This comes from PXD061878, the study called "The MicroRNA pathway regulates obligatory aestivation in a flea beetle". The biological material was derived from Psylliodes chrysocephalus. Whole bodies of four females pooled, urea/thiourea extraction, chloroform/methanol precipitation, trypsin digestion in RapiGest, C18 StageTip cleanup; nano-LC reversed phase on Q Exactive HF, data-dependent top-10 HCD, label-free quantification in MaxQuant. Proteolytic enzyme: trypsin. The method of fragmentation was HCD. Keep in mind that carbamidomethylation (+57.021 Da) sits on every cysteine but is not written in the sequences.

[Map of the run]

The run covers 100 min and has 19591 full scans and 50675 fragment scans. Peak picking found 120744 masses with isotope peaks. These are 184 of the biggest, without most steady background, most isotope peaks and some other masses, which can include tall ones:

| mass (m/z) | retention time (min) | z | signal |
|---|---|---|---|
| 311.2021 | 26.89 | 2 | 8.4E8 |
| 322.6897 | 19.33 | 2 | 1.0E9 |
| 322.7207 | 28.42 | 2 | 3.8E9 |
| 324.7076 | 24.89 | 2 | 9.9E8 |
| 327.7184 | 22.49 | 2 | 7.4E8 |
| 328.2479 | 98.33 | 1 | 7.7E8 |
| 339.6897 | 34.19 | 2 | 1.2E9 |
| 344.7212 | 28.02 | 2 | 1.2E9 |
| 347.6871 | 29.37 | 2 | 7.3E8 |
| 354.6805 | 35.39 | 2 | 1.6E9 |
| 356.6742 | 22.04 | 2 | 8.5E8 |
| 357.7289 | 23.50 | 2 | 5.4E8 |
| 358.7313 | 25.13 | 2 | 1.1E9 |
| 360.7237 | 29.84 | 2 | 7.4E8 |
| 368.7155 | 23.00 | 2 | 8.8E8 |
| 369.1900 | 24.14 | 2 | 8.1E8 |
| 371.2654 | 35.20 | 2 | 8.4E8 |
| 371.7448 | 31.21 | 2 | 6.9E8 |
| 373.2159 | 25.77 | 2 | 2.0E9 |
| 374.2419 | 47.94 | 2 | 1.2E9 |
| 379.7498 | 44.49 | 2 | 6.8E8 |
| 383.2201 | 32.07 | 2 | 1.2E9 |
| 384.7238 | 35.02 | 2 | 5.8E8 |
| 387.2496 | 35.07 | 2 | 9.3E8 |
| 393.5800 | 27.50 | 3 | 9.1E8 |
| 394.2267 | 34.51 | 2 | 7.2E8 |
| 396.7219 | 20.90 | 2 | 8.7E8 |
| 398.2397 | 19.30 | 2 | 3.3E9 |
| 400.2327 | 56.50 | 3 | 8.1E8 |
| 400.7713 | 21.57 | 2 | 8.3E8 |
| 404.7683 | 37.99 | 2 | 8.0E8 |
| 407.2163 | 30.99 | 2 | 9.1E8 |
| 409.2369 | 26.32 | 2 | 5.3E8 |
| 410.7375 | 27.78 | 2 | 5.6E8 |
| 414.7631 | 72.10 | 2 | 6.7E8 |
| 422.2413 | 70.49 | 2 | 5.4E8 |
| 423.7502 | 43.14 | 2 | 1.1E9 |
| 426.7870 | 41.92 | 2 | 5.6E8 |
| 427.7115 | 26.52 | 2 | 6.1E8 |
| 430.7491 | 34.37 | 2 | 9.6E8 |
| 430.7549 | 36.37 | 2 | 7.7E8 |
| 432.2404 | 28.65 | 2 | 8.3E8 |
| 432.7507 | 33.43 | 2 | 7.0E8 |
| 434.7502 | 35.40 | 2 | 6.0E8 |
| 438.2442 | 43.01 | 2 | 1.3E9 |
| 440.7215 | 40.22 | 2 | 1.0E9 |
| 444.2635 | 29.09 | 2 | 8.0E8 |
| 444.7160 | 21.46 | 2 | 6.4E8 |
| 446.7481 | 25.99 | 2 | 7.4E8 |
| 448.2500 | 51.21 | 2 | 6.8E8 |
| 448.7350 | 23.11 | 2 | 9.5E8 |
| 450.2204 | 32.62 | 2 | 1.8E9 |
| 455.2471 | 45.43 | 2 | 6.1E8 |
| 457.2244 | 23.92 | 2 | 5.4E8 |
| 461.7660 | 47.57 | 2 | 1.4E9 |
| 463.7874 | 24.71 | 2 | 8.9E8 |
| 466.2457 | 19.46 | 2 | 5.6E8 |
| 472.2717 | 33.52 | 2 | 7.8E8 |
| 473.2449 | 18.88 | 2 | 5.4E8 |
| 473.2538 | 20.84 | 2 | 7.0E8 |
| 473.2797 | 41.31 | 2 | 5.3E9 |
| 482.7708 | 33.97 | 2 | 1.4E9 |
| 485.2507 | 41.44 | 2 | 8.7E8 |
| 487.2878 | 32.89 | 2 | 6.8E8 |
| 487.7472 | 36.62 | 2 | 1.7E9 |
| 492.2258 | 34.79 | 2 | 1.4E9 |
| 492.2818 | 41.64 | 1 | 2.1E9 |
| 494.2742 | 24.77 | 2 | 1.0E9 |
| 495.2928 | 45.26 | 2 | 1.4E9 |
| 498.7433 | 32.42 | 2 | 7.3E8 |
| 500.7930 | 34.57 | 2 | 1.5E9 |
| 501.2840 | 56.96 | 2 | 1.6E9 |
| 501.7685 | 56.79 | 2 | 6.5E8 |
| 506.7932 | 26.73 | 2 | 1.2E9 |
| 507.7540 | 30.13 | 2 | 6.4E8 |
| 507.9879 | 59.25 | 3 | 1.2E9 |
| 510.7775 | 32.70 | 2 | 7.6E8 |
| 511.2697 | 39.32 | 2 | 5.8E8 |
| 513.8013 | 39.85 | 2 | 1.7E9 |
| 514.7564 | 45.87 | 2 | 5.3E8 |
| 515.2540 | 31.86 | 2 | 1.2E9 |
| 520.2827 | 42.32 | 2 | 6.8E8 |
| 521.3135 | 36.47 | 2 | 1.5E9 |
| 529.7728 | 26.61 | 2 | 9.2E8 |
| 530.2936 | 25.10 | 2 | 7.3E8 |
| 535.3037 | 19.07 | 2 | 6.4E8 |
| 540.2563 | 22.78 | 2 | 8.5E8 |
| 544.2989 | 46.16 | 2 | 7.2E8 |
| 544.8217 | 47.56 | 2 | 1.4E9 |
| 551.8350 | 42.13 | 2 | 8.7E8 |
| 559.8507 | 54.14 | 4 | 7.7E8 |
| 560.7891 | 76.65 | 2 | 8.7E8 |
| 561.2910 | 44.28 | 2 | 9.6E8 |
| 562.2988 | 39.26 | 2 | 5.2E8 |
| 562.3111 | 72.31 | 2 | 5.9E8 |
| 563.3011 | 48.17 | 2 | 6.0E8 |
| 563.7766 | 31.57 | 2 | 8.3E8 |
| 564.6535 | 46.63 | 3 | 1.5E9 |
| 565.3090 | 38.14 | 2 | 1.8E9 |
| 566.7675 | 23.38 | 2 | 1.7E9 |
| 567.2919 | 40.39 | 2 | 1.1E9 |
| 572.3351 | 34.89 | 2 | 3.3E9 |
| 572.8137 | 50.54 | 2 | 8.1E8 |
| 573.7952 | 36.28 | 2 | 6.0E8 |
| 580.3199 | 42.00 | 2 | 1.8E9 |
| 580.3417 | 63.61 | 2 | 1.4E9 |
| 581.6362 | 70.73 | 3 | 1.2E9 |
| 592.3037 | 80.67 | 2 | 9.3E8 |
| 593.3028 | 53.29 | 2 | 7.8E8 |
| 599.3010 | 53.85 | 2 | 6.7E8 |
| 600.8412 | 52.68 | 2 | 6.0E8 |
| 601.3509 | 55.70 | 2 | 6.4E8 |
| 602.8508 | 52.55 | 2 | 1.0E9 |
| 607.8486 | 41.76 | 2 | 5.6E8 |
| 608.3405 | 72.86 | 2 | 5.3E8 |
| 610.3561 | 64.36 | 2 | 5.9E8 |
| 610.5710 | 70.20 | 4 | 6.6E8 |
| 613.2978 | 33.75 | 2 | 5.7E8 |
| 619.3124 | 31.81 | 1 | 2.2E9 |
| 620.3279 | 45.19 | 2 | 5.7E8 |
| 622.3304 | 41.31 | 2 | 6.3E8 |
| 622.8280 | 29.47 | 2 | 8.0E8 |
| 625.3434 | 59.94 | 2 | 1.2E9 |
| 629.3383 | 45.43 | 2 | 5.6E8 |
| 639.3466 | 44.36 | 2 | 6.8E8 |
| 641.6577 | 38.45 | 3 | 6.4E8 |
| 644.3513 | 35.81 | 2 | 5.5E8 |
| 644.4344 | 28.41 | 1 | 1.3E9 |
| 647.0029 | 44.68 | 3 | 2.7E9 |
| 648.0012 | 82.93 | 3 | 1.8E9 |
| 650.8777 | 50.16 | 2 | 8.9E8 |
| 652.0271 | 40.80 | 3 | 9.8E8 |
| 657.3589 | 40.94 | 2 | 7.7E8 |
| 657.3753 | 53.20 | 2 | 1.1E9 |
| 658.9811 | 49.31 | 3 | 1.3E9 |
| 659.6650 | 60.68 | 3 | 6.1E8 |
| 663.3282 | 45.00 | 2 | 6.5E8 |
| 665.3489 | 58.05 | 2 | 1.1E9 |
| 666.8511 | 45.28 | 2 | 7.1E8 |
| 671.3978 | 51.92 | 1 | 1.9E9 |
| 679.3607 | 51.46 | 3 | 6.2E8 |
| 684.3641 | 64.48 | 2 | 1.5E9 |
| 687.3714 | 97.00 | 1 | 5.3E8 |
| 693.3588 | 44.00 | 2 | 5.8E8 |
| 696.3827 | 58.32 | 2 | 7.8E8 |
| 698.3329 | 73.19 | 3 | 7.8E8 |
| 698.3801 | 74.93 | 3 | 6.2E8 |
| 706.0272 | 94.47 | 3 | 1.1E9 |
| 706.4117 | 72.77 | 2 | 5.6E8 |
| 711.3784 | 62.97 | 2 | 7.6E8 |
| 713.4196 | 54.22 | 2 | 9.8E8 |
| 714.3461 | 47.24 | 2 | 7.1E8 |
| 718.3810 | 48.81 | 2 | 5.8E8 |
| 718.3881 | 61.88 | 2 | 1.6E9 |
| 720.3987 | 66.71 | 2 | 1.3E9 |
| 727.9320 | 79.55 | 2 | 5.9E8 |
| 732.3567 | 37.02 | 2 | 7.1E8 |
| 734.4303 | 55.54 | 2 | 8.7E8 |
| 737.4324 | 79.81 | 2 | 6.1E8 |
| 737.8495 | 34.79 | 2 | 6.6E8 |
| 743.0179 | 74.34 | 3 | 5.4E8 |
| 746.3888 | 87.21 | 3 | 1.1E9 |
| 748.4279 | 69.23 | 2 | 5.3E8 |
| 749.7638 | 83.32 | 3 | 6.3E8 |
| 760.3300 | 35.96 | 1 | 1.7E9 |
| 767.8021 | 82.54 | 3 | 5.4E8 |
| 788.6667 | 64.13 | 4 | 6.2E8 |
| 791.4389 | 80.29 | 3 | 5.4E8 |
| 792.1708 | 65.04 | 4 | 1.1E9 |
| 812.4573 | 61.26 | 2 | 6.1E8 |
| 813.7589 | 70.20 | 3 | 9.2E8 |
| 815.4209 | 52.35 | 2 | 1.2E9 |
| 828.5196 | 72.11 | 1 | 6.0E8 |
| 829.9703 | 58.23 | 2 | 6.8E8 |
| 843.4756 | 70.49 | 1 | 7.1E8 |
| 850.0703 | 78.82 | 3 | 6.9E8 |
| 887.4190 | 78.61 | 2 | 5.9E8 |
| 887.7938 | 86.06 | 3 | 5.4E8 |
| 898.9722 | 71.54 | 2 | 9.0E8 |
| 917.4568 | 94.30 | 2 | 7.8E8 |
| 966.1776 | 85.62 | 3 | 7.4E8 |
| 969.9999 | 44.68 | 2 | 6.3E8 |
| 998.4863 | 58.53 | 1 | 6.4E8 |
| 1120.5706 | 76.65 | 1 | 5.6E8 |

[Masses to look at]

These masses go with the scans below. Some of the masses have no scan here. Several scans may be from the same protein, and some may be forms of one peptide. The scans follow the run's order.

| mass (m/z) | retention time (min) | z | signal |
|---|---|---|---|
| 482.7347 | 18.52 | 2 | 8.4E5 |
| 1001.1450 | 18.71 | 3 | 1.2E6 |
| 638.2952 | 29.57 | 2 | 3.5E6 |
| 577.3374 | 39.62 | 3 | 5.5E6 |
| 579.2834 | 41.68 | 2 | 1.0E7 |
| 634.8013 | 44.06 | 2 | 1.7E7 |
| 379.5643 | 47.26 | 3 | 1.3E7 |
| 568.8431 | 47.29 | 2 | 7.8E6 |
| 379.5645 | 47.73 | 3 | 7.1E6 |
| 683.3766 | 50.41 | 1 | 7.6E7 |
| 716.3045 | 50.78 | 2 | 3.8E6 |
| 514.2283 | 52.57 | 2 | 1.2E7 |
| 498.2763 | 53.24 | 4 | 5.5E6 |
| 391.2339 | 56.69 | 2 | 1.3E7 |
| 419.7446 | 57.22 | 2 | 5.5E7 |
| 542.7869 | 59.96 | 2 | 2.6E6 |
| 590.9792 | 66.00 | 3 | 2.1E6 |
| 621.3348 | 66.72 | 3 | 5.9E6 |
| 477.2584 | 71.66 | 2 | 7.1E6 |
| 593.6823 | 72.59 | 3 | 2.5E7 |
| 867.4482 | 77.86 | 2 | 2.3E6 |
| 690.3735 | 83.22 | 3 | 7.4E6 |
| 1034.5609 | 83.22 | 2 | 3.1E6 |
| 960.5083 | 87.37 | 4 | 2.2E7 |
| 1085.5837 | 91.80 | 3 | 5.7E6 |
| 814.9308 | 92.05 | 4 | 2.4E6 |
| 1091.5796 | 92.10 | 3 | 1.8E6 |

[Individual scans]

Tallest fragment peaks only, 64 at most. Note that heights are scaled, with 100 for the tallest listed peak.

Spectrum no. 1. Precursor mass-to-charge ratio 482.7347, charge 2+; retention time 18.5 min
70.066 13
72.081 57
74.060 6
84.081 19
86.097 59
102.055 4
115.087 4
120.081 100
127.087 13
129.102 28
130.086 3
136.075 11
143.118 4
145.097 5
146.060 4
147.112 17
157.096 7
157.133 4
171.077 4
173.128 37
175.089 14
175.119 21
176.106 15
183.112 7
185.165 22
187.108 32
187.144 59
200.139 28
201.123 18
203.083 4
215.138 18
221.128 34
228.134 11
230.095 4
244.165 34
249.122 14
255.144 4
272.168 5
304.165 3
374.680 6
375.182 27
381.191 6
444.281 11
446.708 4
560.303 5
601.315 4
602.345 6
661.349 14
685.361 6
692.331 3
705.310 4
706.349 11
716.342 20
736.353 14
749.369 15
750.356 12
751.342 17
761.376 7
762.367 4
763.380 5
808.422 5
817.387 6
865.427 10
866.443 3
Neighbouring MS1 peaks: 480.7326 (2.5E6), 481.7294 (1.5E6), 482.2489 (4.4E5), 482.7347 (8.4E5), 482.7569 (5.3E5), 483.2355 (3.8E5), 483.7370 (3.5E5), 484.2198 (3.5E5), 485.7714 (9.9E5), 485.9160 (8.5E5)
ID: FTDVEEPK
Conf.: 0.80
Source protein: Ankyrin-2 (PSYICH_LOCUS9290, A0A9P0CU19), if the peptide is right
Identified fragments: immonium P at 70.066; immonium V at 72.081; immonium T at 74.060; immonium K-NH3 at 84.081; immonium E at 102.055; immonium F at 120.081; y1-H2O+ at 129.102; y1-NH3+ at 130.086; y1+ at 147.112; a2+ at 221.128; y2+ at 244.165; b2+ at 249.122; y5+ at 601.315; y6+ at 716.342; y7+ at 817.387

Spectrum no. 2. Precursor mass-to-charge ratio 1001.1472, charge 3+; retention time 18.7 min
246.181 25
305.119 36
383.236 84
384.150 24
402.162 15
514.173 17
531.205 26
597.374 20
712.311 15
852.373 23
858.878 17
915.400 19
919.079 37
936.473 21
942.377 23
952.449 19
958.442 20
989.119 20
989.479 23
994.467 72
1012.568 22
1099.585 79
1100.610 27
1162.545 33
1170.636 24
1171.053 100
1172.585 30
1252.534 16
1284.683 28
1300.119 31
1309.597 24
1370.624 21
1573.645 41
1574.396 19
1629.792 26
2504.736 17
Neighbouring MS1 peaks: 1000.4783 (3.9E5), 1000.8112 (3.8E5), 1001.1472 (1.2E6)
ID: GNTEEKPQEDNKSEENASSNTITIHVK as its M+2 isotope
Conf.: 0.90
Source protein: Ubiquilin-like protein (PSYICH_LOCUS4420, A0A9P0GA81)
Identified fragments: y2+ at 246.181; y3+ at 383.236; b4-H2O+ at 384.150; b4+ at 402.162; b5-NH3+ at 514.173; b5+ at 531.205; y5+ at 597.374; b16++ at 915.400; y17++ at 936.473; p-H2O+++ at 994.467; y9+ at 1012.568; y21-NH3++ at 1162.545; y11+ at 1170.636; y21++ at 1171.053; b23++ at 1252.534; y12+ at 1284.683; b12+ at 1370.624; y15+ at 1629.792

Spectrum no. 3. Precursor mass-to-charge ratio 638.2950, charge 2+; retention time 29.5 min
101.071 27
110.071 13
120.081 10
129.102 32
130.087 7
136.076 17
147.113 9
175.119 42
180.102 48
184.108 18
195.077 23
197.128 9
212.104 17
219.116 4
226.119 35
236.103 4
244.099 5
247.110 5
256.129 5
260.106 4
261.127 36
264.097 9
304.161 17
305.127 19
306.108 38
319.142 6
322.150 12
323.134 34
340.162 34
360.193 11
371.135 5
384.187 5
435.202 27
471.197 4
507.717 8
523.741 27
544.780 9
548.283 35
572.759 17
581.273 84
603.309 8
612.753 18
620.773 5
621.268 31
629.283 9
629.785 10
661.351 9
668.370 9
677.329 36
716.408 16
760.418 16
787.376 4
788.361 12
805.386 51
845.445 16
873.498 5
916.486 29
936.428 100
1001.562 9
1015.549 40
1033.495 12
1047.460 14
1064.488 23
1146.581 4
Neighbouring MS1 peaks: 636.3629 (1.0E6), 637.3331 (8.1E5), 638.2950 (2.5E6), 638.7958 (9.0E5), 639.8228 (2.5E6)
ID: NPQMQELMER
Conf.: 0.99
Source protein: Ubiquilin-like protein (PSYICH_LOCUS4420, A0A9P0GA81)
Identified fragments: immonium Q at 101.071; y1+ at 175.119; a2+ at 184.108; b2-NH3+ at 195.077; b2+ at 212.104; int. PQ at 226.119; int. QM at 260.106; y2+ at 304.161; b3-H2O+ at 322.150; b3-NH3+ at 323.134; b3+ at 340.162; y3+ at 435.202; b4+ at 471.197; y8-H2O++ at 523.741; y4+ at 548.283; y9-NH3++ at 572.759; y9++ at 581.273; p-H2O++ at 629.283; p-NH3++ at 629.785; y5+ at 677.329; y6-H2O+ at 787.376; y6-NH3+ at 788.361; y6+ at 805.386; y7+ at 936.428; y8-NH3+ at 1047.460; y8+ at 1064.488

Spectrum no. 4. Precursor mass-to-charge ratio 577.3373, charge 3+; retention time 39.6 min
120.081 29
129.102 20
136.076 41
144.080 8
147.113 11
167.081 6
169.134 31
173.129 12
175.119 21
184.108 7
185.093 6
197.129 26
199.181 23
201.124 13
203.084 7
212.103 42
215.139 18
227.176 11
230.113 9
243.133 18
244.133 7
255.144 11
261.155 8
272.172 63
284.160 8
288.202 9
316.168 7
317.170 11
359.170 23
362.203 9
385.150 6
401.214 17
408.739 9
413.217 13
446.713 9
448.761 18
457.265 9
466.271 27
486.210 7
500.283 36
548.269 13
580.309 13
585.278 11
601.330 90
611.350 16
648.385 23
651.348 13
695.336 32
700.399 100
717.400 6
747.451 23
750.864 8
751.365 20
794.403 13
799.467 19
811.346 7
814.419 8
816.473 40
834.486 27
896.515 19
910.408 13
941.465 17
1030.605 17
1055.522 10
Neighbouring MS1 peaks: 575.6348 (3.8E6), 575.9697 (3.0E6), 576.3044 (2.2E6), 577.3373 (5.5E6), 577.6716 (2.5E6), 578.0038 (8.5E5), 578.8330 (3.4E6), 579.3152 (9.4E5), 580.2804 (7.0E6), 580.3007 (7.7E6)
ID: LLGHGVAVSPVVTVEPR
Conf.: 0.99
Source protein: Ankyrin-2 (PSYICH_LOCUS9290, A0A9P0CU19)
Identified fragments: int. SP-H2O at 167.081; int. PV-CO at 169.134; int. VT-CO at 173.129; y1+ at 175.119; int. SP at 185.093; int. PV at 197.129; a2+ at 199.181; int. VT at 201.124; b2+ at 227.176; y2-NH3+ at 255.144; y2+ at 272.172; int. VSP at 284.160; y3+ at 401.214; b9-H2O++ at 408.739; y8++ at 448.761; b10-H2O++ at 457.265; b10++ at 466.271; y4+ at 500.283; y5+ at 601.330; b7+ at 648.385; y6+ at 700.399; b8+ at 747.451; y7+ at 799.467; b9-H2O+ at 816.473; b9+ at 834.486; y8+ at 896.515; b11+ at 1030.605

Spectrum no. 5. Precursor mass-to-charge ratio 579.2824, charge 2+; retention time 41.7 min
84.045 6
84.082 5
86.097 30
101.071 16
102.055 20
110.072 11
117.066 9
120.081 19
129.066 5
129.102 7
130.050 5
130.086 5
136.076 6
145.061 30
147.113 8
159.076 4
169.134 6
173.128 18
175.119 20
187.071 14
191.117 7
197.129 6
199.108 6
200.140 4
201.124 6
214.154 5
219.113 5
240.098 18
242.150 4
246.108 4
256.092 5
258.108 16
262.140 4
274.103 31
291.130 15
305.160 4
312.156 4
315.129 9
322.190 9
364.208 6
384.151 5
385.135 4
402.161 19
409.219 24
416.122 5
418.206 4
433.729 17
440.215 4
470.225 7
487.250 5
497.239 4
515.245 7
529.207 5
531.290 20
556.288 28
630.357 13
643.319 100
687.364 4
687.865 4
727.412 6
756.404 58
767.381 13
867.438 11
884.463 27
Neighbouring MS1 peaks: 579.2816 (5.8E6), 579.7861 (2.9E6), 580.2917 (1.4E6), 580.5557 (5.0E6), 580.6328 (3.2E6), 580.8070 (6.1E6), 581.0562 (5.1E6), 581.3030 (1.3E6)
ID: SGEQLSFSFR
Conf.: 0.99
Source protein: Ankyrin-2 (PSYICH_LOCUS9290, A0A9P0CU19)
Identified fragments: immonium E-H2O at 84.045; immonium L/I at 86.097; immonium Q at 101.071; immonium E at 102.055; a2+ at 117.066; immonium F at 120.081; b2+ at 145.061; int. GE-CO at 159.076; int. LS-CO at 173.128; y1+ at 175.119; int. GE at 187.071; int. LS at 201.124; int. QL-CO at 214.154; int. EQ-H2O at 240.098; int. QL at 242.150; a3+ at 246.108; b3-H2O+ at 256.092; int. EQ at 258.108; b3+ at 274.103; y2-NH3+ at 305.160; int. GEQ at 315.129; y2+ at 322.190; b4-H2O+ at 384.151; b4-NH3+ at 385.135; b4+ at 402.161; y3+ at 409.219; y7-H2O++ at 433.729; a5+ at 487.250; b5-H2O+ at 497.239; b5+ at 515.245; y4+ at 556.288; y5+ at 643.319; y6+ at 756.404; y7-NH3+ at 867.438; y7+ at 884.463

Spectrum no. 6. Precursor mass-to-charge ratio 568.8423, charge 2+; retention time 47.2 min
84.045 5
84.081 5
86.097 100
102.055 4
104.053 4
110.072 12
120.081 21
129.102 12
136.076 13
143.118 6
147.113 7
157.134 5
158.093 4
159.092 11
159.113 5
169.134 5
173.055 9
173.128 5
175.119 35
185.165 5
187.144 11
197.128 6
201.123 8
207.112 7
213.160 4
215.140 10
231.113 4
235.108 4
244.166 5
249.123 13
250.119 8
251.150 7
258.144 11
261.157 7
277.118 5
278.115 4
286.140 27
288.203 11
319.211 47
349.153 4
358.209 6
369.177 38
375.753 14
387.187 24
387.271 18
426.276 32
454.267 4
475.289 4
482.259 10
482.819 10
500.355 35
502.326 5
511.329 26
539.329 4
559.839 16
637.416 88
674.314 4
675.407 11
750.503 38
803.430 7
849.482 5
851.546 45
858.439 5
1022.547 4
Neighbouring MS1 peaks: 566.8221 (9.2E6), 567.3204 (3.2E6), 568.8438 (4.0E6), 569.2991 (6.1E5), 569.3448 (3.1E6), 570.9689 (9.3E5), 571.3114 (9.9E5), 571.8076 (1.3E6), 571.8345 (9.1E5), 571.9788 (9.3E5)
ID: DGLTIHLVIR
Conf.: 0.99
Source protein: Ubiquilin-like protein (PSYICH_LOCUS4420, A0A9P0GA81)
Identified fragments: immonium L/I at 86.097; immonium H at 110.072; y1-NH3+ at 158.093; b2+ at 173.055; y1+ at 175.119; int. LV-CO at 185.165; int. LT-CO at 187.144; int. LT-H2O at 197.128; int. LV at 213.160; int. LT at 215.140; int. IH at 251.150; a3+ at 258.144; b3+ at 286.140; y2+ at 288.203; y5++ at 319.211; b4-H2O+ at 369.177; y6++ at 375.753; b4+ at 387.187; y3+ at 387.271; y7++ at 426.276; b5-H2O+ at 482.259; y8++ at 482.819; y4+ at 500.355; y9-H2O++ at 502.326; y9++ at 511.329; p-H2O++ at 559.839; y5+ at 637.416; y6+ at 750.503; b8+ at 849.482; y7+ at 851.546

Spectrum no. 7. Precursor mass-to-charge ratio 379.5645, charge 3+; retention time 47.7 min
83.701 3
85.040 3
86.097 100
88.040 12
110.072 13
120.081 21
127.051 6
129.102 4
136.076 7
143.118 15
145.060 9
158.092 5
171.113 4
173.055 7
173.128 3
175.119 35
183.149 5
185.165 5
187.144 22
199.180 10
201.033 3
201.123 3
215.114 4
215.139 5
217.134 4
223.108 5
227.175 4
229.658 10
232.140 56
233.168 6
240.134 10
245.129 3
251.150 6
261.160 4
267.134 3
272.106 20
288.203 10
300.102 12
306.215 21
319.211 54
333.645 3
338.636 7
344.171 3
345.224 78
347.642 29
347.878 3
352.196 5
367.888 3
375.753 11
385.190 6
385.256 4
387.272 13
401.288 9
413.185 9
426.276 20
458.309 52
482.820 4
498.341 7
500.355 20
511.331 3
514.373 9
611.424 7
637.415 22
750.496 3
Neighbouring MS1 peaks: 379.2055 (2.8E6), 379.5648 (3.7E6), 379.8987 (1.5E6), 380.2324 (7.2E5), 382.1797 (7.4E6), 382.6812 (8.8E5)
The same neutral mass as scan 6, at another charge. Recurring here: that scan's y4+, y5+, y5++, y6+, y6++, y7++, y8++ and y9++.
ID: DGLTIHLVIR
Conf.: 0.99
Source protein: Ubiquilin-like protein (PSYICH_LOCUS4420, A0A9P0GA81)
Identified fragments: immonium L/I at 86.097; a1+ at 88.040; immonium H at 110.072; a2+ at 145.060; y1-NH3+ at 158.092; b2+ at 173.055; y1+ at 175.119; y2+ at 288.203; y5++ at 319.211; int. TIH at 352.196; y6++ at 375.753; y3+ at 387.272; y7++ at 426.276; y8++ at 482.820; y4+ at 500.355; y9++ at 511.331; y5+ at 637.415; y6+ at 750.496

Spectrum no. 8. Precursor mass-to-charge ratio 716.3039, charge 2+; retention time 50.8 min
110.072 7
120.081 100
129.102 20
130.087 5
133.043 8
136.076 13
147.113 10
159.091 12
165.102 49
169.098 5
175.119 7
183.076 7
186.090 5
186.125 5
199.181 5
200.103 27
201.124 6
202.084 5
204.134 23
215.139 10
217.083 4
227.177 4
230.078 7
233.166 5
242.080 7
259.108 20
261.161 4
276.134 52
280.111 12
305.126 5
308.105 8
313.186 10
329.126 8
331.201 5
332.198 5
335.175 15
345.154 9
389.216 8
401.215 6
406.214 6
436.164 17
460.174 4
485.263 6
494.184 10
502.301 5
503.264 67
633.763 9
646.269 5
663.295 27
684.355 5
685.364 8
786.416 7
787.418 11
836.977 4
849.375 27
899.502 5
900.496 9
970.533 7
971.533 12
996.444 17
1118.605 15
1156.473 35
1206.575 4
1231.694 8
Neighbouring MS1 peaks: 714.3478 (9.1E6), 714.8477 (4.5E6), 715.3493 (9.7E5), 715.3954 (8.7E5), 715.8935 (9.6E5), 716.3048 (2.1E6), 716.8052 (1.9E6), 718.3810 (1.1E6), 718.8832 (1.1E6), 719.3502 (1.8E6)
ID: FQCFWCPAMGK
Conf.: 0.99
Source protein: Plexin domain-containing protein 2 (PSYICH_LOCUS9013, A0A9P0GB97)
Identified fragments: immonium F at 120.081; y1-H2O+ at 129.102; y1-NH3+ at 130.087; immonium C(cam) at 133.043; y1+ at 147.113; immonium W at 159.091; int. PA at 169.098; y2-H2O+ at 186.125; y2+ at 204.134; b2-NH3+ at 259.108; b2+ at 276.134; int. CF-CO at 280.111; int. CF at 308.105; int. CPA at 329.126; y3+ at 335.175; y4+ at 406.214; b3+ at 436.164; int. CFW at 494.184; y5+ at 503.264; y6-NH3+ at 646.269; y6+ at 663.295; y7+ at 849.375; y8+ at 996.444; y9+ at 1156.473
Probably co-isolated: AQLFALTGVQPER (2+, m/z 715.39): y1+ at 175.119; b2+ at 200.103; b3+ at 313.186; y3+ at 401.215; y6+ at 685.364; y7+ at 786.416; y9+ at 970.533

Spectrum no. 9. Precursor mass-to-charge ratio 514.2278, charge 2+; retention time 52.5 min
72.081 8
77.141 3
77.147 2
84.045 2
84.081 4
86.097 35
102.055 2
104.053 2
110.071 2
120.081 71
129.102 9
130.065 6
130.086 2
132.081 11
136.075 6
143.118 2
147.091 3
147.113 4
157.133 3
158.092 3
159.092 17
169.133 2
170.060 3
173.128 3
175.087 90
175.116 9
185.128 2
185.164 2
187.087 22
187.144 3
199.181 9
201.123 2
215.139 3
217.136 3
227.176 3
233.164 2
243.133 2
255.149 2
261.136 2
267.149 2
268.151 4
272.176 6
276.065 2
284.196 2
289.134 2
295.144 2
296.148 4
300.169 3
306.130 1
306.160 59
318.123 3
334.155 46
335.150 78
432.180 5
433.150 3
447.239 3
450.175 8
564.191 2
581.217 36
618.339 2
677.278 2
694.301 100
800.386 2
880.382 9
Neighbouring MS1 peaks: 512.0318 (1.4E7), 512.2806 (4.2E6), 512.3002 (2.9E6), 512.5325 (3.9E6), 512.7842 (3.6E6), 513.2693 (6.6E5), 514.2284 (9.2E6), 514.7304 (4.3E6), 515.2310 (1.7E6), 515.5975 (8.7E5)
ID: FWLMDCR
Conf.: 0.99
Source protein: Ankyrin-2 (PSYICH_LOCUS9290, A0A9P0CU19)
Identified fragments: immonium L/I at 86.097; immonium M at 104.053; immonium F at 120.081; y1-NH3+ at 158.092; immonium W at 159.092; int. WL-CO at 272.176; int. DC at 276.065; int. WL at 300.169; a2+ at 306.160; y2-NH3+ at 318.123; b2+ at 334.155; y2+ at 335.150; y6-NH3++ at 432.180; y3-NH3+ at 433.150; b3+ at 447.239; y3+ at 450.175; y4-NH3+ at 564.191; y4+ at 581.217; y5-NH3+ at 677.278; y5+ at 694.301; y6+ at 880.382

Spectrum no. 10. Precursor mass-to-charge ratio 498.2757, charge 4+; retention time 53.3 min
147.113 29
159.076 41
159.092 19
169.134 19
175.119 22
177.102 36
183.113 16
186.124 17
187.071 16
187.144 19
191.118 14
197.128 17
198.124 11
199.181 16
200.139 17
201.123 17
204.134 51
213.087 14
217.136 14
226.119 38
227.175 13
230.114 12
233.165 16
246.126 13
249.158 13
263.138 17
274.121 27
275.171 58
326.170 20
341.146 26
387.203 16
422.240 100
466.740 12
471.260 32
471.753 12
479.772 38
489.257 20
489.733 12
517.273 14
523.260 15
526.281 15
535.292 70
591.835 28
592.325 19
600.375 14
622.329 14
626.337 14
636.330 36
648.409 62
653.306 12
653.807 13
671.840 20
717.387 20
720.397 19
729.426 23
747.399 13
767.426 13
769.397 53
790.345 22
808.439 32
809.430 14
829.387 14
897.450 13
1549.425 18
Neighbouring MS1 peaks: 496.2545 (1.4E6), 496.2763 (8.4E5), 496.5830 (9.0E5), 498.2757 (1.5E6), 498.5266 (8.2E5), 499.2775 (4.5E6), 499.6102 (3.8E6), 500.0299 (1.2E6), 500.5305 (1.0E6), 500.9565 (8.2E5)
ID: KKFPVEPDQLCLIFAGK
Conf.: 0.99
Source protein: Ubiquilin-like protein (PSYICH_LOCUS4420, A0A9P0GA81)
Identified fragments: y1+ at 147.113; y2-H2O+ at 186.124; y2+ at 204.134; y3+ at 275.171; int. PVE at 326.170; int. PDQ at 341.146; y4+ at 422.240; b8++ at 471.260; b9-H2O++ at 526.281; b9++ at 535.292; b10++ at 591.835; y11-H2O++ at 622.329; y6+ at 648.409; b11++ at 671.840; b6+ at 729.426; y7+ at 808.439

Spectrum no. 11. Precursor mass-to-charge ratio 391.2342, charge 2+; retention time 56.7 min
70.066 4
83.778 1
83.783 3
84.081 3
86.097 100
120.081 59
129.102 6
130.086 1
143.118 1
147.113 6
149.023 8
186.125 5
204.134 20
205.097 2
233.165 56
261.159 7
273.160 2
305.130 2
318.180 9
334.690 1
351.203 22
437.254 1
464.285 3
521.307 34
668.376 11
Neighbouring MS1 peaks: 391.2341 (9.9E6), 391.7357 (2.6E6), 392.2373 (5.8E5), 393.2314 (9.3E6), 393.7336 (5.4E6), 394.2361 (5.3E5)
ID: LFGLFGK
Conf.: 0.99
Source protein: Ankyrin-2 (PSYICH_LOCUS9290, A0A9P0CU19)
Identified fragments: immonium K-NH3 at 84.081; immonium L/I at 86.097; immonium F at 120.081; y1-H2O+ at 129.102; y1-NH3+ at 130.086; y1+ at 147.113; y2-H2O+ at 186.125; y2+ at 204.134; int. FG at 205.097; a2+ at 233.165; b2+ at 261.159; b3+ at 318.180; y6++ at 334.690; y3+ at 351.203; y4+ at 464.285; y5+ at 521.307; y6+ at 668.376

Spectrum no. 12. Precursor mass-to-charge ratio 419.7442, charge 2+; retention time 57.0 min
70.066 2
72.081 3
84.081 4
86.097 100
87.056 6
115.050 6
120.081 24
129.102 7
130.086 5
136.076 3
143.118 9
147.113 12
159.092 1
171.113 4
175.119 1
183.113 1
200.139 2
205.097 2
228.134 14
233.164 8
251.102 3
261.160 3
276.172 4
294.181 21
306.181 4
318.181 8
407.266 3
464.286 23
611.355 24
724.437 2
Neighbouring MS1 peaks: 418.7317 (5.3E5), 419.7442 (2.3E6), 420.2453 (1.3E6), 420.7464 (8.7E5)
ID: GGLFGIFK
Conf.: 0.50
Lower-ranked matches: GGIFGIFK [0.50]
These differ only by I and L, which have the same mass.
Source protein: Ankyrin-2 (PSYICH_LOCUS9290, A0A9P0CU19)
Identified fragments (best match): immonium K-NH3 at 84.081; immonium L/I at 86.097; a2+ at 87.056; b2+ at 115.050; immonium F at 120.081; y1-H2O+ at 129.102; y1-NH3+ at 130.086; int. GL-CO at 143.118; y1+ at 147.113; int. GL at 171.113; a3+ at 200.139; int. FG at 205.097; b3+ at 228.134; int. LF-CO at 233.164; int. LF at 261.160; y2-H2O+ at 276.172; y2+ at 294.181; y5++ at 306.181; int. GLF at 318.181; y3+ at 407.266; y4+ at 464.286; y5+ at 611.355; y6+ at 724.437

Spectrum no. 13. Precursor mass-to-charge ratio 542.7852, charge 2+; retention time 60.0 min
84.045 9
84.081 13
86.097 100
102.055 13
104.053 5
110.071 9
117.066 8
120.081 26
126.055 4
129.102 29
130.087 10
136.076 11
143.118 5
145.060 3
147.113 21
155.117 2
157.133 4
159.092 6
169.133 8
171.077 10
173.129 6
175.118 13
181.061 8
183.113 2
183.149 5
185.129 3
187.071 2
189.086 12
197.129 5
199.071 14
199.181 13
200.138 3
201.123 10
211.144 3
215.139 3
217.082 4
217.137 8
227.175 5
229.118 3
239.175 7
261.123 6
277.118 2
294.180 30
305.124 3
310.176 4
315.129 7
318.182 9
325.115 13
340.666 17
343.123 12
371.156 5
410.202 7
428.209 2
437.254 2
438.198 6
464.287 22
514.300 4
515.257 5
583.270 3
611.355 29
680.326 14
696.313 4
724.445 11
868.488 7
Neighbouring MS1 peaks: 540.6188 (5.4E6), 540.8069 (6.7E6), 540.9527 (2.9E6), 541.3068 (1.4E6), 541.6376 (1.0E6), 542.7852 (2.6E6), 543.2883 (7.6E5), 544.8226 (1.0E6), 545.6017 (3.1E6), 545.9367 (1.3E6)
ID: ESGSLFGIFK
Conf.: 0.99
Source protein: Ankyrin-2 (PSYICH_LOCUS9290, A0A9P0CU19)
Identified fragments: immonium E-H2O at 84.045; immonium K-NH3 at 84.081; immonium L/I at 86.097; a1+ at 102.055; int. SG-CO at 117.066; immonium F at 120.081; y1-H2O+ at 129.102; y1-NH3+ at 130.087; int. SG at 145.060; y1+ at 147.113; int. SL-CO at 173.129; int. SL-H2O at 183.113; a2+ at 189.086; b2-H2O+ at 199.071; int. SL at 201.123; b2+ at 217.082; y2+ at 294.180; int. LFG at 318.182; b4-H2O+ at 343.123; y4+ at 464.287; y5+ at 611.355; y6+ at 724.445; y8+ at 868.488

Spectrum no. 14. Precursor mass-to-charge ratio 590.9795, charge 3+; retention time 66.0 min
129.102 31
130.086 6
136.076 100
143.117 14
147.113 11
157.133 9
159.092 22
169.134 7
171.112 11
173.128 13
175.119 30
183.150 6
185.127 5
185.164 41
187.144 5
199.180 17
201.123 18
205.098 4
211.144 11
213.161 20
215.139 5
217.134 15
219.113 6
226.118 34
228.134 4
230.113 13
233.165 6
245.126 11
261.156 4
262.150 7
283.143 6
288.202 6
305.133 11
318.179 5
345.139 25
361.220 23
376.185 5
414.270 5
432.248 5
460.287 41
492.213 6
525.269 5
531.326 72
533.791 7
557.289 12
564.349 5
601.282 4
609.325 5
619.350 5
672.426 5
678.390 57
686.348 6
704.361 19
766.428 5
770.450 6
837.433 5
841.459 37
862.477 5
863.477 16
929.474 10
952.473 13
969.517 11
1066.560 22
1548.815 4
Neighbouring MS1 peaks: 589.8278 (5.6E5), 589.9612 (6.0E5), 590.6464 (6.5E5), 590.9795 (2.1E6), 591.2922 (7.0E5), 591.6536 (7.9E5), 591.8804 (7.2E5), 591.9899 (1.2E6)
ID: IVTQDFPQYFAVVSR as its M+1 isotope
Conf.: 0.99
Source protein: Ankyrin-2 (PSYICH_LOCUS9290, A0A9P0CU19)
Identified fragments: immonium Y at 136.076; int. AV-CO at 143.117; int. AV at 171.112; int. VT-CO at 173.128; y1+ at 175.119; a2+ at 185.164; int. VT at 201.123; b2+ at 213.161; int. FA at 219.113; int. PQ at 226.118; int. TQ at 230.113; y2-NH3+ at 245.126; y2+ at 262.150; int. FAV at 318.179; int. TQD at 345.139; y3+ at 361.220; y4+ at 460.287; y9-NH3++ at 525.269; y5+ at 531.326; y9++ at 533.791; b5+ at 557.289; y6+ at 678.390; b6-H2O+ at 686.348; b6+ at 704.361; y7+ at 841.459; b8+ at 929.474; y8+ at 969.517; y9+ at 1066.560

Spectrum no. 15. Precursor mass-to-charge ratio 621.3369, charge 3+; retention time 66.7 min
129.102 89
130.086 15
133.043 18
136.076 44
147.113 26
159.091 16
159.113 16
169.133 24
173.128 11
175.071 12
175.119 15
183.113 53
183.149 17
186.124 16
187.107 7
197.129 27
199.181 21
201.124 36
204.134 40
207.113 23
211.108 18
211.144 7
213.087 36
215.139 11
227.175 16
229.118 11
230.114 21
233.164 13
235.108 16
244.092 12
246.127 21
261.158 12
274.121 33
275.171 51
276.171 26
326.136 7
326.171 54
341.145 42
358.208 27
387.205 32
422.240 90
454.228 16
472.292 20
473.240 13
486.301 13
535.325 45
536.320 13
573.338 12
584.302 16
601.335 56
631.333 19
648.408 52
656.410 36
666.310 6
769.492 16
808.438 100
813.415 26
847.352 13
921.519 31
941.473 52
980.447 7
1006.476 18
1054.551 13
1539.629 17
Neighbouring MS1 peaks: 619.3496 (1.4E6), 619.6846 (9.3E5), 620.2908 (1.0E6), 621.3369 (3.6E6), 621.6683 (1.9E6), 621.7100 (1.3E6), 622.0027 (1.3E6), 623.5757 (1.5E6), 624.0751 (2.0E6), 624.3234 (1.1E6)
Compared with scan 10, the neutral mass is about 128.08 Da lighter. Shared peaks include scan 10's y1+, y2+, y3+, y4+, y6+ and y7+. Shifted by that mass: that scan's b6+ to 601.335 (b5+ here).
ID: KFPVEPDQLCLIFAGK
Conf.: 0.99
Source protein: Ubiquilin-like protein (PSYICH_LOCUS4420, A0A9P0GA81)
Identified fragments: y1-H2O+ at 129.102; y1-NH3+ at 130.086; immonium C(cam) at 133.043; y1+ at 147.113; int. PV-CO at 169.133; y2-H2O+ at 186.124; y2-NH3+ at 187.107; int. PV at 197.129; int. LI-CO at 199.181; int. VE-CO at 201.124; y2+ at 204.134; int. VE-H2O at 211.108; int. PD at 213.087; int. LI at 227.175; int. VE at 229.118; int. IF-CO at 233.164; int. DQ at 244.092; int. LC-CO at 246.127; int. IF at 261.158; int. LC at 274.121; y3+ at 275.171; b2+ at 276.171; int. PVE at 326.171; int. PDQ at 341.145; int. LCL at 387.205; y4+ at 422.240; int. PDQL at 454.228; b4+ at 472.292; int. FPVE at 473.240; y5+ at 535.325; a5+ at 573.338; b5-NH3+ at 584.302; b5+ at 601.335; y11++ at 631.333; y6+ at 648.408; int. PVEPDQ at 666.310; y7+ at 808.438; b7+ at 813.415; y8+ at 921.519; b8+ at 941.473; b9+ at 1054.551

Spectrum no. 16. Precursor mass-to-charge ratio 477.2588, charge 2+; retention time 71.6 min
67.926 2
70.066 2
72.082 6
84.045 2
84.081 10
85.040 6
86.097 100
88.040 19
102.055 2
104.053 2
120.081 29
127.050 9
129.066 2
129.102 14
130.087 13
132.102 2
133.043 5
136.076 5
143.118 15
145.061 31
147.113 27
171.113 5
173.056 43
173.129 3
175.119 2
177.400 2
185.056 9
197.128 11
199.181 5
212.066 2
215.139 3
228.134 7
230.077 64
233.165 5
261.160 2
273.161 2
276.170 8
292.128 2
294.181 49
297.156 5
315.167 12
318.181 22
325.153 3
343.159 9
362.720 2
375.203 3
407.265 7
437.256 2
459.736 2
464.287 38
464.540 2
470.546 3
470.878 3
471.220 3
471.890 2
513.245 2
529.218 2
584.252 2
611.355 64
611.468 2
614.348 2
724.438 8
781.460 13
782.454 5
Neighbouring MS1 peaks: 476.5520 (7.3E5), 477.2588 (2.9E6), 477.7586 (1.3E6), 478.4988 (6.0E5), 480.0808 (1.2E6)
ID: DGGLFGIFK
Conf.: 0.99
Source protein: Ankyrin-2 (PSYICH_LOCUS9290, A0A9P0CU19)
Identified fragments: immonium K-NH3 at 84.081; immonium L/I at 86.097; a1+ at 88.040; immonium F at 120.081; y1-H2O+ at 129.102; y1-NH3+ at 130.087; int. GL-CO at 143.118; a2+ at 145.061; y1+ at 147.113; int. GL at 171.113; b2+ at 173.056; b3-H2O+ at 212.066; int. GGL at 228.134; b3+ at 230.077; int. LF-CO at 233.165; int. LF at 261.160; y2-H2O+ at 276.170; y2+ at 294.181; a4+ at 315.167; int. GLF at 318.181; b4-H2O+ at 325.153; b4+ at 343.159; y6++ at 362.720; int. GGLF at 375.203; y3+ at 407.265; y4+ at 464.287; y5+ at 611.355; y6+ at 724.438; y7+ at 781.460

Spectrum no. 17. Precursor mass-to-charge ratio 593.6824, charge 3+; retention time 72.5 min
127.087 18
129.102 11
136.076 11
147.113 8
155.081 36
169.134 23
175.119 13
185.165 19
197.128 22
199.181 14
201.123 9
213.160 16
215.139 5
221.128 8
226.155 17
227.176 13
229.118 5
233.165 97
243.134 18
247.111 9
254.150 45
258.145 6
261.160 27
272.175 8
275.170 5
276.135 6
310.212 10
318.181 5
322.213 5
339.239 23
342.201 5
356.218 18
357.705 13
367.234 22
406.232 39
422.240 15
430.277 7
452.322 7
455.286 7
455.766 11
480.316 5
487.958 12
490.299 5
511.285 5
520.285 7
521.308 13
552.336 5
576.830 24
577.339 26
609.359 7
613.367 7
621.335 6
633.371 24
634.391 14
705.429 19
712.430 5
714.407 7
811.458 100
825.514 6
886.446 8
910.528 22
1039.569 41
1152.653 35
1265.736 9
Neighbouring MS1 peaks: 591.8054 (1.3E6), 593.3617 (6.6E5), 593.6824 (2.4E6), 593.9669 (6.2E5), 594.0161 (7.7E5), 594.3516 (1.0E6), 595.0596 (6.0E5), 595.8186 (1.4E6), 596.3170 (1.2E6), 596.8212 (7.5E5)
ID: FLGPVIIEVPHFAALR
Conf.: 0.99
Source protein: Ankyrin-2 (PSYICH_LOCUS9290, A0A9P0CU19)
Identified fragments: int. GP-CO at 127.087; int. GP at 155.081; int. PV-CO at 169.134; y1+ at 175.119; int. VI-CO at 185.165; int. PV at 197.128; int. II-CO at 199.181; int. EV-CO at 201.123; int. VI at 213.160; int. IE-CO at 215.139; int. II at 227.176; int. EV at 229.118; a2+ at 233.165; int. IE at 243.134; int. GPV at 254.150; b2+ at 261.160; int. PVI at 310.212; b3+ at 318.181; int. IEV at 342.201; int. IIE at 356.218; y6++ at 357.705; int. LGPV at 367.234; y7++ at 406.232; y4+ at 430.277; int. VIIE at 455.286; y8++ at 455.766; y13+++ at 487.958; y9-H2O++ at 511.285; y9++ at 520.285; int. PVIIE at 552.336; y10++ at 576.830; y11++ at 633.371; y6+ at 714.407; y7+ at 811.458; y8+ at 910.528; y9+ at 1039.569; y10+ at 1152.653; y11+ at 1265.736

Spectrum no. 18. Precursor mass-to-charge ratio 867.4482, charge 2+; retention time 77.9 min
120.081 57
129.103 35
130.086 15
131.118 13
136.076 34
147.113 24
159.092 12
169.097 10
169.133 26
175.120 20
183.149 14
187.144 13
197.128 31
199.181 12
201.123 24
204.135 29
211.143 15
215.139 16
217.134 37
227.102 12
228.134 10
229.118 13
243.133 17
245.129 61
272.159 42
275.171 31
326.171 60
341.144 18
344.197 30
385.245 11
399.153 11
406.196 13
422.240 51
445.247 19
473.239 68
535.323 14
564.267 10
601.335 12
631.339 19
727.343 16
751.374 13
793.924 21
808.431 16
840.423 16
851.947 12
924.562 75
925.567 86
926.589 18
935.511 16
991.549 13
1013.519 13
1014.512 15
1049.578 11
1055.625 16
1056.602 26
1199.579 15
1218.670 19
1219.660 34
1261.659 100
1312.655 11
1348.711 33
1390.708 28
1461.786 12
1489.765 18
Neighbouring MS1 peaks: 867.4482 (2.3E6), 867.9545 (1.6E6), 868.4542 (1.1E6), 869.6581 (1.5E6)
Compared with scan 15, the neutral mass is about 128.11 Da lighter. Shared peaks include that scan's y1+, y2+, y3+, y4+, y5+, y7+ and y11++. Moved by the same mass: that scan's b5+ to 473.239 (b4+ here).
ID: FPVEPDQLCLIFAGK
Conf.: 0.99
Source protein: Ubiquilin-like protein (PSYICH_LOCUS4420, A0A9P0GA81)
Identified fragments: immonium F at 120.081; y1-H2O+ at 129.103; y1-NH3+ at 130.086; y1+ at 147.113; int. PV-CO at 169.133; int. PV at 197.128; int. VE-CO at 201.123; y2+ at 204.135; a2+ at 217.134; int. EP at 227.102; int. VE at 229.118; b2+ at 245.129; y3+ at 275.171; int. PVE at 326.171; int. PDQ at 341.144; b3+ at 344.197; y4+ at 422.240; a4+ at 445.247; b4+ at 473.239; y5+ at 535.323; y11++ at 631.339; int. PDQLCL at 727.343; y14++ at 793.924; y7+ at 808.431; y9+ at 1049.578; b10+ at 1199.579; y11+ at 1261.659; b11+ at 1312.655; y12+ at 1390.708; y13+ at 1489.765
Probably co-isolated: SAIIEYMPLLAGQLGR (2+, m/z 866.48): y1+ at 175.120; b3+ at 272.159; b4+ at 385.245; y9+ at 924.562; y11+ at 1218.670

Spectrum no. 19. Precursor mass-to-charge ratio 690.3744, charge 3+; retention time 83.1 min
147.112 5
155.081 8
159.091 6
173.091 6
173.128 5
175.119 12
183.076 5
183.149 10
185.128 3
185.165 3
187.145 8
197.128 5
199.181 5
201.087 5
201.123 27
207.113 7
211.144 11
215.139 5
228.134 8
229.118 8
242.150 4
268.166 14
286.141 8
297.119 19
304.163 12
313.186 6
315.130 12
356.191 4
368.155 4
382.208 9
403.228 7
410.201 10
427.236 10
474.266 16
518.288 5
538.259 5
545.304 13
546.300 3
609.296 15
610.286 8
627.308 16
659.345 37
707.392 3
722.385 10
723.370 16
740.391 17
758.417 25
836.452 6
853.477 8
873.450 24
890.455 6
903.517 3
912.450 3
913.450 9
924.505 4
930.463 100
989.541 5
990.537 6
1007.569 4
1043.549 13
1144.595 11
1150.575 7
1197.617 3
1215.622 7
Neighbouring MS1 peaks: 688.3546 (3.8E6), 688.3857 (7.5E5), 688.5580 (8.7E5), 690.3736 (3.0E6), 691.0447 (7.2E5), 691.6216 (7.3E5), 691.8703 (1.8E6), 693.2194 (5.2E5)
ID: EANLQALIATLGDVNAAVER as its M+1 isotope
Conf.: 0.99
Source protein: Ubiquilin-like protein (PSYICH_LOCUS4420, A0A9P0GA81)
Identified fragments: a2+ at 173.091; y1+ at 175.119; b2-H2O+ at 183.076; int. AL at 185.128; int. TL-CO at 187.145; int. TL-H2O at 197.128; b2+ at 201.087; int. VE-CO at 201.123; int. TL at 215.139; int. NL at 228.134; int. VE at 229.118; int. LQ at 242.150; int. LGD at 286.141; b3-H2O+ at 297.119; y2+ at 304.163; int. LQA at 313.186; b3+ at 315.130; int. NLQ at 356.191; y3+ at 403.228; b4-H2O+ at 410.201; y4+ at 474.266; b5-H2O+ at 538.259; y5+ at 545.304; b6-H2O+ at 609.296; b6-NH3+ at 610.286; b6+ at 627.308; y6+ at 659.345; b7-H2O+ at 722.385; b7-NH3+ at 723.370; b7+ at 740.391; y7+ at 758.417; b8-NH3+ at 836.452; b8+ at 853.477; y8+ at 873.450; y9-H2O+ at 912.450; y9-NH3+ at 913.450; b9+ at 924.505; y9+ at 930.463; y10+ at 1043.549; y11+ at 1144.595; y12-H2O+ at 1197.617; y12+ at 1215.622

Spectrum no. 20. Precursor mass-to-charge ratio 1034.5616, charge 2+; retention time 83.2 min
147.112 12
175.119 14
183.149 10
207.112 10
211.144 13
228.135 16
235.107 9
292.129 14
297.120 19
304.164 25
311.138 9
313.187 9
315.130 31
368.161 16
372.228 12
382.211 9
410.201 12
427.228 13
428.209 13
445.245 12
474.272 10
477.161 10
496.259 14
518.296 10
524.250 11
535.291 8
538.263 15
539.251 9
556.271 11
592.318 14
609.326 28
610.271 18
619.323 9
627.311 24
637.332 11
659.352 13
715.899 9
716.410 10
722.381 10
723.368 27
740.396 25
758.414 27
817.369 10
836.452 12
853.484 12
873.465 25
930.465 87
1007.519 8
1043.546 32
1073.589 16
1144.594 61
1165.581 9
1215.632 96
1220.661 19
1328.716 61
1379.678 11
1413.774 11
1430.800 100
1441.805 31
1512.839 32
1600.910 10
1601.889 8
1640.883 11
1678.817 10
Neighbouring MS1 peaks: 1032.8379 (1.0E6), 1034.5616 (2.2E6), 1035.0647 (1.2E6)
ID: EANLQALIATLGDVNAAVER
Conf.: 0.90
Source protein: Ubiquilin-like protein (PSYICH_LOCUS4420, A0A9P0GA81)
Identified fragments: y1+ at 175.119; int. NL at 228.135; b3-H2O+ at 297.120; y2+ at 304.164; int. LQA at 313.187; b3+ at 315.130; b4-H2O+ at 410.201; int. ANLQ at 427.228; b4+ at 428.209; y4+ at 474.272; b5-H2O+ at 538.263; b5-NH3+ at 539.251; b5+ at 556.271; b6+ at 627.311; y6+ at 659.352; b7-H2O+ at 722.381; b7-NH3+ at 723.368; b7+ at 740.396; y7+ at 758.414; b8-NH3+ at 836.452; b8+ at 853.484; y9+ at 930.465; y10+ at 1043.546; y11+ at 1144.594; y12+ at 1215.632; y13+ at 1328.716; y14+ at 1441.805; y15+ at 1512.839; y16+ at 1640.883

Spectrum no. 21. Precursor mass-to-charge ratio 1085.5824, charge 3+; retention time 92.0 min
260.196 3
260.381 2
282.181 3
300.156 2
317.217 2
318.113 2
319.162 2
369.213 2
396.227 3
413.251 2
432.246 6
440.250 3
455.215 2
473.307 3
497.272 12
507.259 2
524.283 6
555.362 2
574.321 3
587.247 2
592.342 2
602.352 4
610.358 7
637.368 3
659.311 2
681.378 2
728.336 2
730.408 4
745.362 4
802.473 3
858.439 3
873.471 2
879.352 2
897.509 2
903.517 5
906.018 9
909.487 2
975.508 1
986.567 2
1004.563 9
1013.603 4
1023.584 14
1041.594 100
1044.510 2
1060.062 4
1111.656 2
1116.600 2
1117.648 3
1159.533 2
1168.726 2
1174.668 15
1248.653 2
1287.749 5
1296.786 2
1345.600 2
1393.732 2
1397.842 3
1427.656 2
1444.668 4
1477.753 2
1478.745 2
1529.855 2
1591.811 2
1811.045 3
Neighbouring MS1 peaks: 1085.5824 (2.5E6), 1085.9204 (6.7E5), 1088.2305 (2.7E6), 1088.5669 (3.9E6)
ID: LADMSNLLGEDWVPLANQLGLTTSEINVIK
Conf.: 0.90
Source protein: Ankyrin-2 (PSYICH_LOCUS9290, A0A9P0CU19)
Identified fragments: y2+ at 260.196; int. PLA at 282.181; b3+ at 300.156; int. ADM at 318.113; int. PLAN at 396.227; y4+ at 473.307; int. PLANQ at 524.283; int. PLANQL at 637.368; b7-NH3+ at 728.336; b7+ at 745.362; y7+ at 802.473; b8+ at 858.439; y17-NH3++ at 897.509; y8+ at 903.517; y17++ at 906.018; y9-H2O+ at 986.567; y9+ at 1004.563; b10+ at 1044.510; y10+ at 1117.648; b11+ at 1159.533; y11+ at 1174.668; y12+ at 1287.749; b12+ at 1345.600; b13-NH3+ at 1427.656; b13+ at 1444.668; y14+ at 1529.855; y17+ at 1811.045

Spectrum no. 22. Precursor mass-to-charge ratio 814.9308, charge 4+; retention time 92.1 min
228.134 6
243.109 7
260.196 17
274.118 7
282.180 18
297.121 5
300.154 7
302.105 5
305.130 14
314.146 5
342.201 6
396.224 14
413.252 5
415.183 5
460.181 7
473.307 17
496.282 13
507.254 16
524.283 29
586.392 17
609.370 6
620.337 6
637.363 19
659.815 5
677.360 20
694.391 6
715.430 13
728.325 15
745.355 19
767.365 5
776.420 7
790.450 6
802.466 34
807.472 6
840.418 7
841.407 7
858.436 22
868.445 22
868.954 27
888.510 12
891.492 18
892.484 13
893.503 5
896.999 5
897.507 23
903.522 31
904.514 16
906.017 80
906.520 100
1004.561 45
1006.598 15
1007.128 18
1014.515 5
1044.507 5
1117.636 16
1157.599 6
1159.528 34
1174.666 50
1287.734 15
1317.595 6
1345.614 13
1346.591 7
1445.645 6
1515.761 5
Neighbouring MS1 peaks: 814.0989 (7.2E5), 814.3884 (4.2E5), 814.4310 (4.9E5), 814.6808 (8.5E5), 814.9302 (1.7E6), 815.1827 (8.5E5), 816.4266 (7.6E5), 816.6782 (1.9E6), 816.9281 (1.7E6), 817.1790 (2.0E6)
ID: LADMSNLLGEDWVPLANQLGLTTSEINVIK as its M+2 isotope
Conf.: 0.98
Source protein: Ankyrin-2 (PSYICH_LOCUS9290, A0A9P0CU19)
Identified fragments: int. NL at 228.134; int. NQ at 243.109; y2+ at 260.196; int. PLA at 282.180; b3+ at 300.154; int. ANQ at 314.146; int. PLAN at 396.224; int. LGED at 415.183; y4+ at 473.307; int. PLANQ at 524.283; y5+ at 586.392; int. PLANQL at 637.363; y6+ at 715.430; b7-NH3+ at 728.325; b7+ at 745.355; y7+ at 802.466; b8-H2O+ at 840.418; b8-NH3+ at 841.407; b8+ at 858.436; y17-H2O++ at 896.999; y17-NH3++ at 897.507; y8+ at 903.522; y17++ at 906.017; y17++ isotope at 906.520; y9+ at 1004.561; b10+ at 1044.507; y10+ at 1117.636; b11+ at 1159.528; y11+ at 1174.666; y12+ at 1287.734; b12+ at 1345.614

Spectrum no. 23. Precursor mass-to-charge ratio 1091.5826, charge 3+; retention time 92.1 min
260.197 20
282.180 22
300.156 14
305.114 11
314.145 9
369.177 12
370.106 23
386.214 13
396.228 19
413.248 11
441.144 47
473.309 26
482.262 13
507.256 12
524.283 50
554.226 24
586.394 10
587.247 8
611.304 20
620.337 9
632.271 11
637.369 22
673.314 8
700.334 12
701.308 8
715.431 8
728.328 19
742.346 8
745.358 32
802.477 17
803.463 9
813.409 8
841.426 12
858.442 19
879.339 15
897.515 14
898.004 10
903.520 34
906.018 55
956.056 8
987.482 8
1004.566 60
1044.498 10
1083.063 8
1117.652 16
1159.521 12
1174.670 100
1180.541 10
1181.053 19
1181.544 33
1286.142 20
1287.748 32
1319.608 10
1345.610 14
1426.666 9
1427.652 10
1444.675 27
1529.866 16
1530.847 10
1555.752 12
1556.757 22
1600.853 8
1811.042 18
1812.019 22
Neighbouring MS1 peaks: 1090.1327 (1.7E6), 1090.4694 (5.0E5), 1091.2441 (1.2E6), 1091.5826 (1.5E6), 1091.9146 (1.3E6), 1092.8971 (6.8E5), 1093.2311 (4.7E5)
ID: LADMSNLLGEDWVP[Oxidation]LANQLGLTTSEINVIK as its M+2 isotope
Conf.: 0.85
Source protein: Ankyrin-2 (PSYICH_LOCUS9290, A0A9P0CU19)
Identified fragments: y2+ at 260.197; b3+ at 300.156; int. ANQ at 314.145; y4+ at 473.309; y5+ at 586.394; b6+ at 632.271; y6+ at 715.431; b7-NH3+ at 728.328; b7+ at 745.358; y7+ at 802.477; b8-NH3+ at 841.426; b8+ at 858.442; y8+ at 903.520; y9+ at 1004.566; b10+ at 1044.498; y10+ at 1117.652; b11+ at 1159.521; y11+ at 1174.670; y12+ at 1287.748; b12+ at 1345.610; b13-H2O+ at 1426.666; b13-NH3+ at 1427.652; b13+ at 1444.675; y14+ at 1529.866

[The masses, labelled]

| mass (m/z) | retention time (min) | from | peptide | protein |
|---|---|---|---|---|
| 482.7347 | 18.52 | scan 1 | FTDVEEPK (uncertain) | Ankyrin-2 (A0A9P0CU19), if the peptide is right |
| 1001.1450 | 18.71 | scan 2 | GNTEEKPQEDNKSEENASSNTITIHVK as its M+2 isotope | Ubiquilin-like protein (A0A9P0GA81) |
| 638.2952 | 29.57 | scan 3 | NPQMQELMER | Ubiquilin-like protein (A0A9P0GA81) |
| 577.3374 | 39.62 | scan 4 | LLGHGVAVSPVVTVEPR | Ankyrin-2 (A0A9P0CU19) |
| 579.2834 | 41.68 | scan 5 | SGEQLSFSFR | Ankyrin-2 (A0A9P0CU19) |
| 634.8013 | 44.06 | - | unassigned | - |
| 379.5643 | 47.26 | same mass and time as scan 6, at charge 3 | DGLTIHLVIR | Ubiquilin-like protein (A0A9P0GA81) |
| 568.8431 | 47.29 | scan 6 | DGLTIHLVIR | Ubiquilin-like protein (A0A9P0GA81) |
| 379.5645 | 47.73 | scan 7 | DGLTIHLVIR | Ubiquilin-like protein (A0A9P0GA81) |
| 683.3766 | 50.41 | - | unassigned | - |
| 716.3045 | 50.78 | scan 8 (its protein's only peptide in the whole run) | FQCFWCPAMGK | Plexin domain-containing protein 2 (A0A9P0GB97) (rests on one peptide) |
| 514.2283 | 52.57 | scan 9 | FWLMDCR | Ankyrin-2 (A0A9P0CU19) |
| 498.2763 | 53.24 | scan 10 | KKFPVEPDQLCLIFAGK | Ubiquilin-like protein (A0A9P0GA81) |
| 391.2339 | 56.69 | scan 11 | LFGLFGK | Ankyrin-2 (A0A9P0CU19) |
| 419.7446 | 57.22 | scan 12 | GGLFGIFK (I or L uncertain) | Ankyrin-2 (A0A9P0CU19) |
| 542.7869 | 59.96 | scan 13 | ESGSLFGIFK | Ankyrin-2 (A0A9P0CU19) |
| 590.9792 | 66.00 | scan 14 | IVTQDFPQYFAVVSR as its M+1 isotope | Ankyrin-2 (A0A9P0CU19) |
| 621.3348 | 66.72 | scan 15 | KFPVEPDQLCLIFAGK | Ubiquilin-like protein (A0A9P0GA81) |
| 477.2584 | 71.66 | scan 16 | DGGLFGIFK | Ankyrin-2 (A0A9P0CU19) |
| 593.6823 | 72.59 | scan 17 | FLGPVIIEVPHFAALR | Ankyrin-2 (A0A9P0CU19) |
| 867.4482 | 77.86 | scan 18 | FPVEPDQLCLIFAGK | Ubiquilin-like protein (A0A9P0GA81) |
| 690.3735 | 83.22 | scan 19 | EANLQALIATLGDVNAAVER as its M+1 isotope | Ubiquilin-like protein (A0A9P0GA81) |
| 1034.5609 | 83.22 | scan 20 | EANLQALIATLGDVNAAVER | Ubiquilin-like protein (A0A9P0GA81) |
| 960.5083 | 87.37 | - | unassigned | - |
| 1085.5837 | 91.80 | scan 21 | LADMSNLLGEDWVPLANQLGLTTSEINVIK | Ankyrin-2 (A0A9P0CU19) |
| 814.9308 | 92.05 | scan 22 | LADMSNLLGEDWVPLANQLGLTTSEINVIK as its M+2 isotope | Ankyrin-2 (A0A9P0CU19) |
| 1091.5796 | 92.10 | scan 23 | LADMSNLLGEDWVP[Oxidation]LANQLGLTTSEINVIK as its M+2 isotope | Ankyrin-2 (A0A9P0CU19) |

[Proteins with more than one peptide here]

- Scans 2, 3, 6, 7, 10, 15, 18, 19 and 20: 7 peptides of Ubiquilin-like protein (PSYICH_LOCUS4420, A0A9P0GA81). These scans cover residues 10-36, 61-77, 92-101, 203-212 and 542-561 of its 571 residues.
- Scans 4, 5, 9, 11, 12, 13, 14, 16, 17, 21, 22 and 23: 10 peptides of Ankyrin-2 (PSYICH_LOCUS9290, A0A9P0CU19). These scans cover residues 998-1013, 1069-1083, 1136-1152, 1226-1232, 1322-1331, 1416-1445, 2160-2166, 2467-2475 and 2558-2567 of its 8567 residues. Scan 1 may belong here too.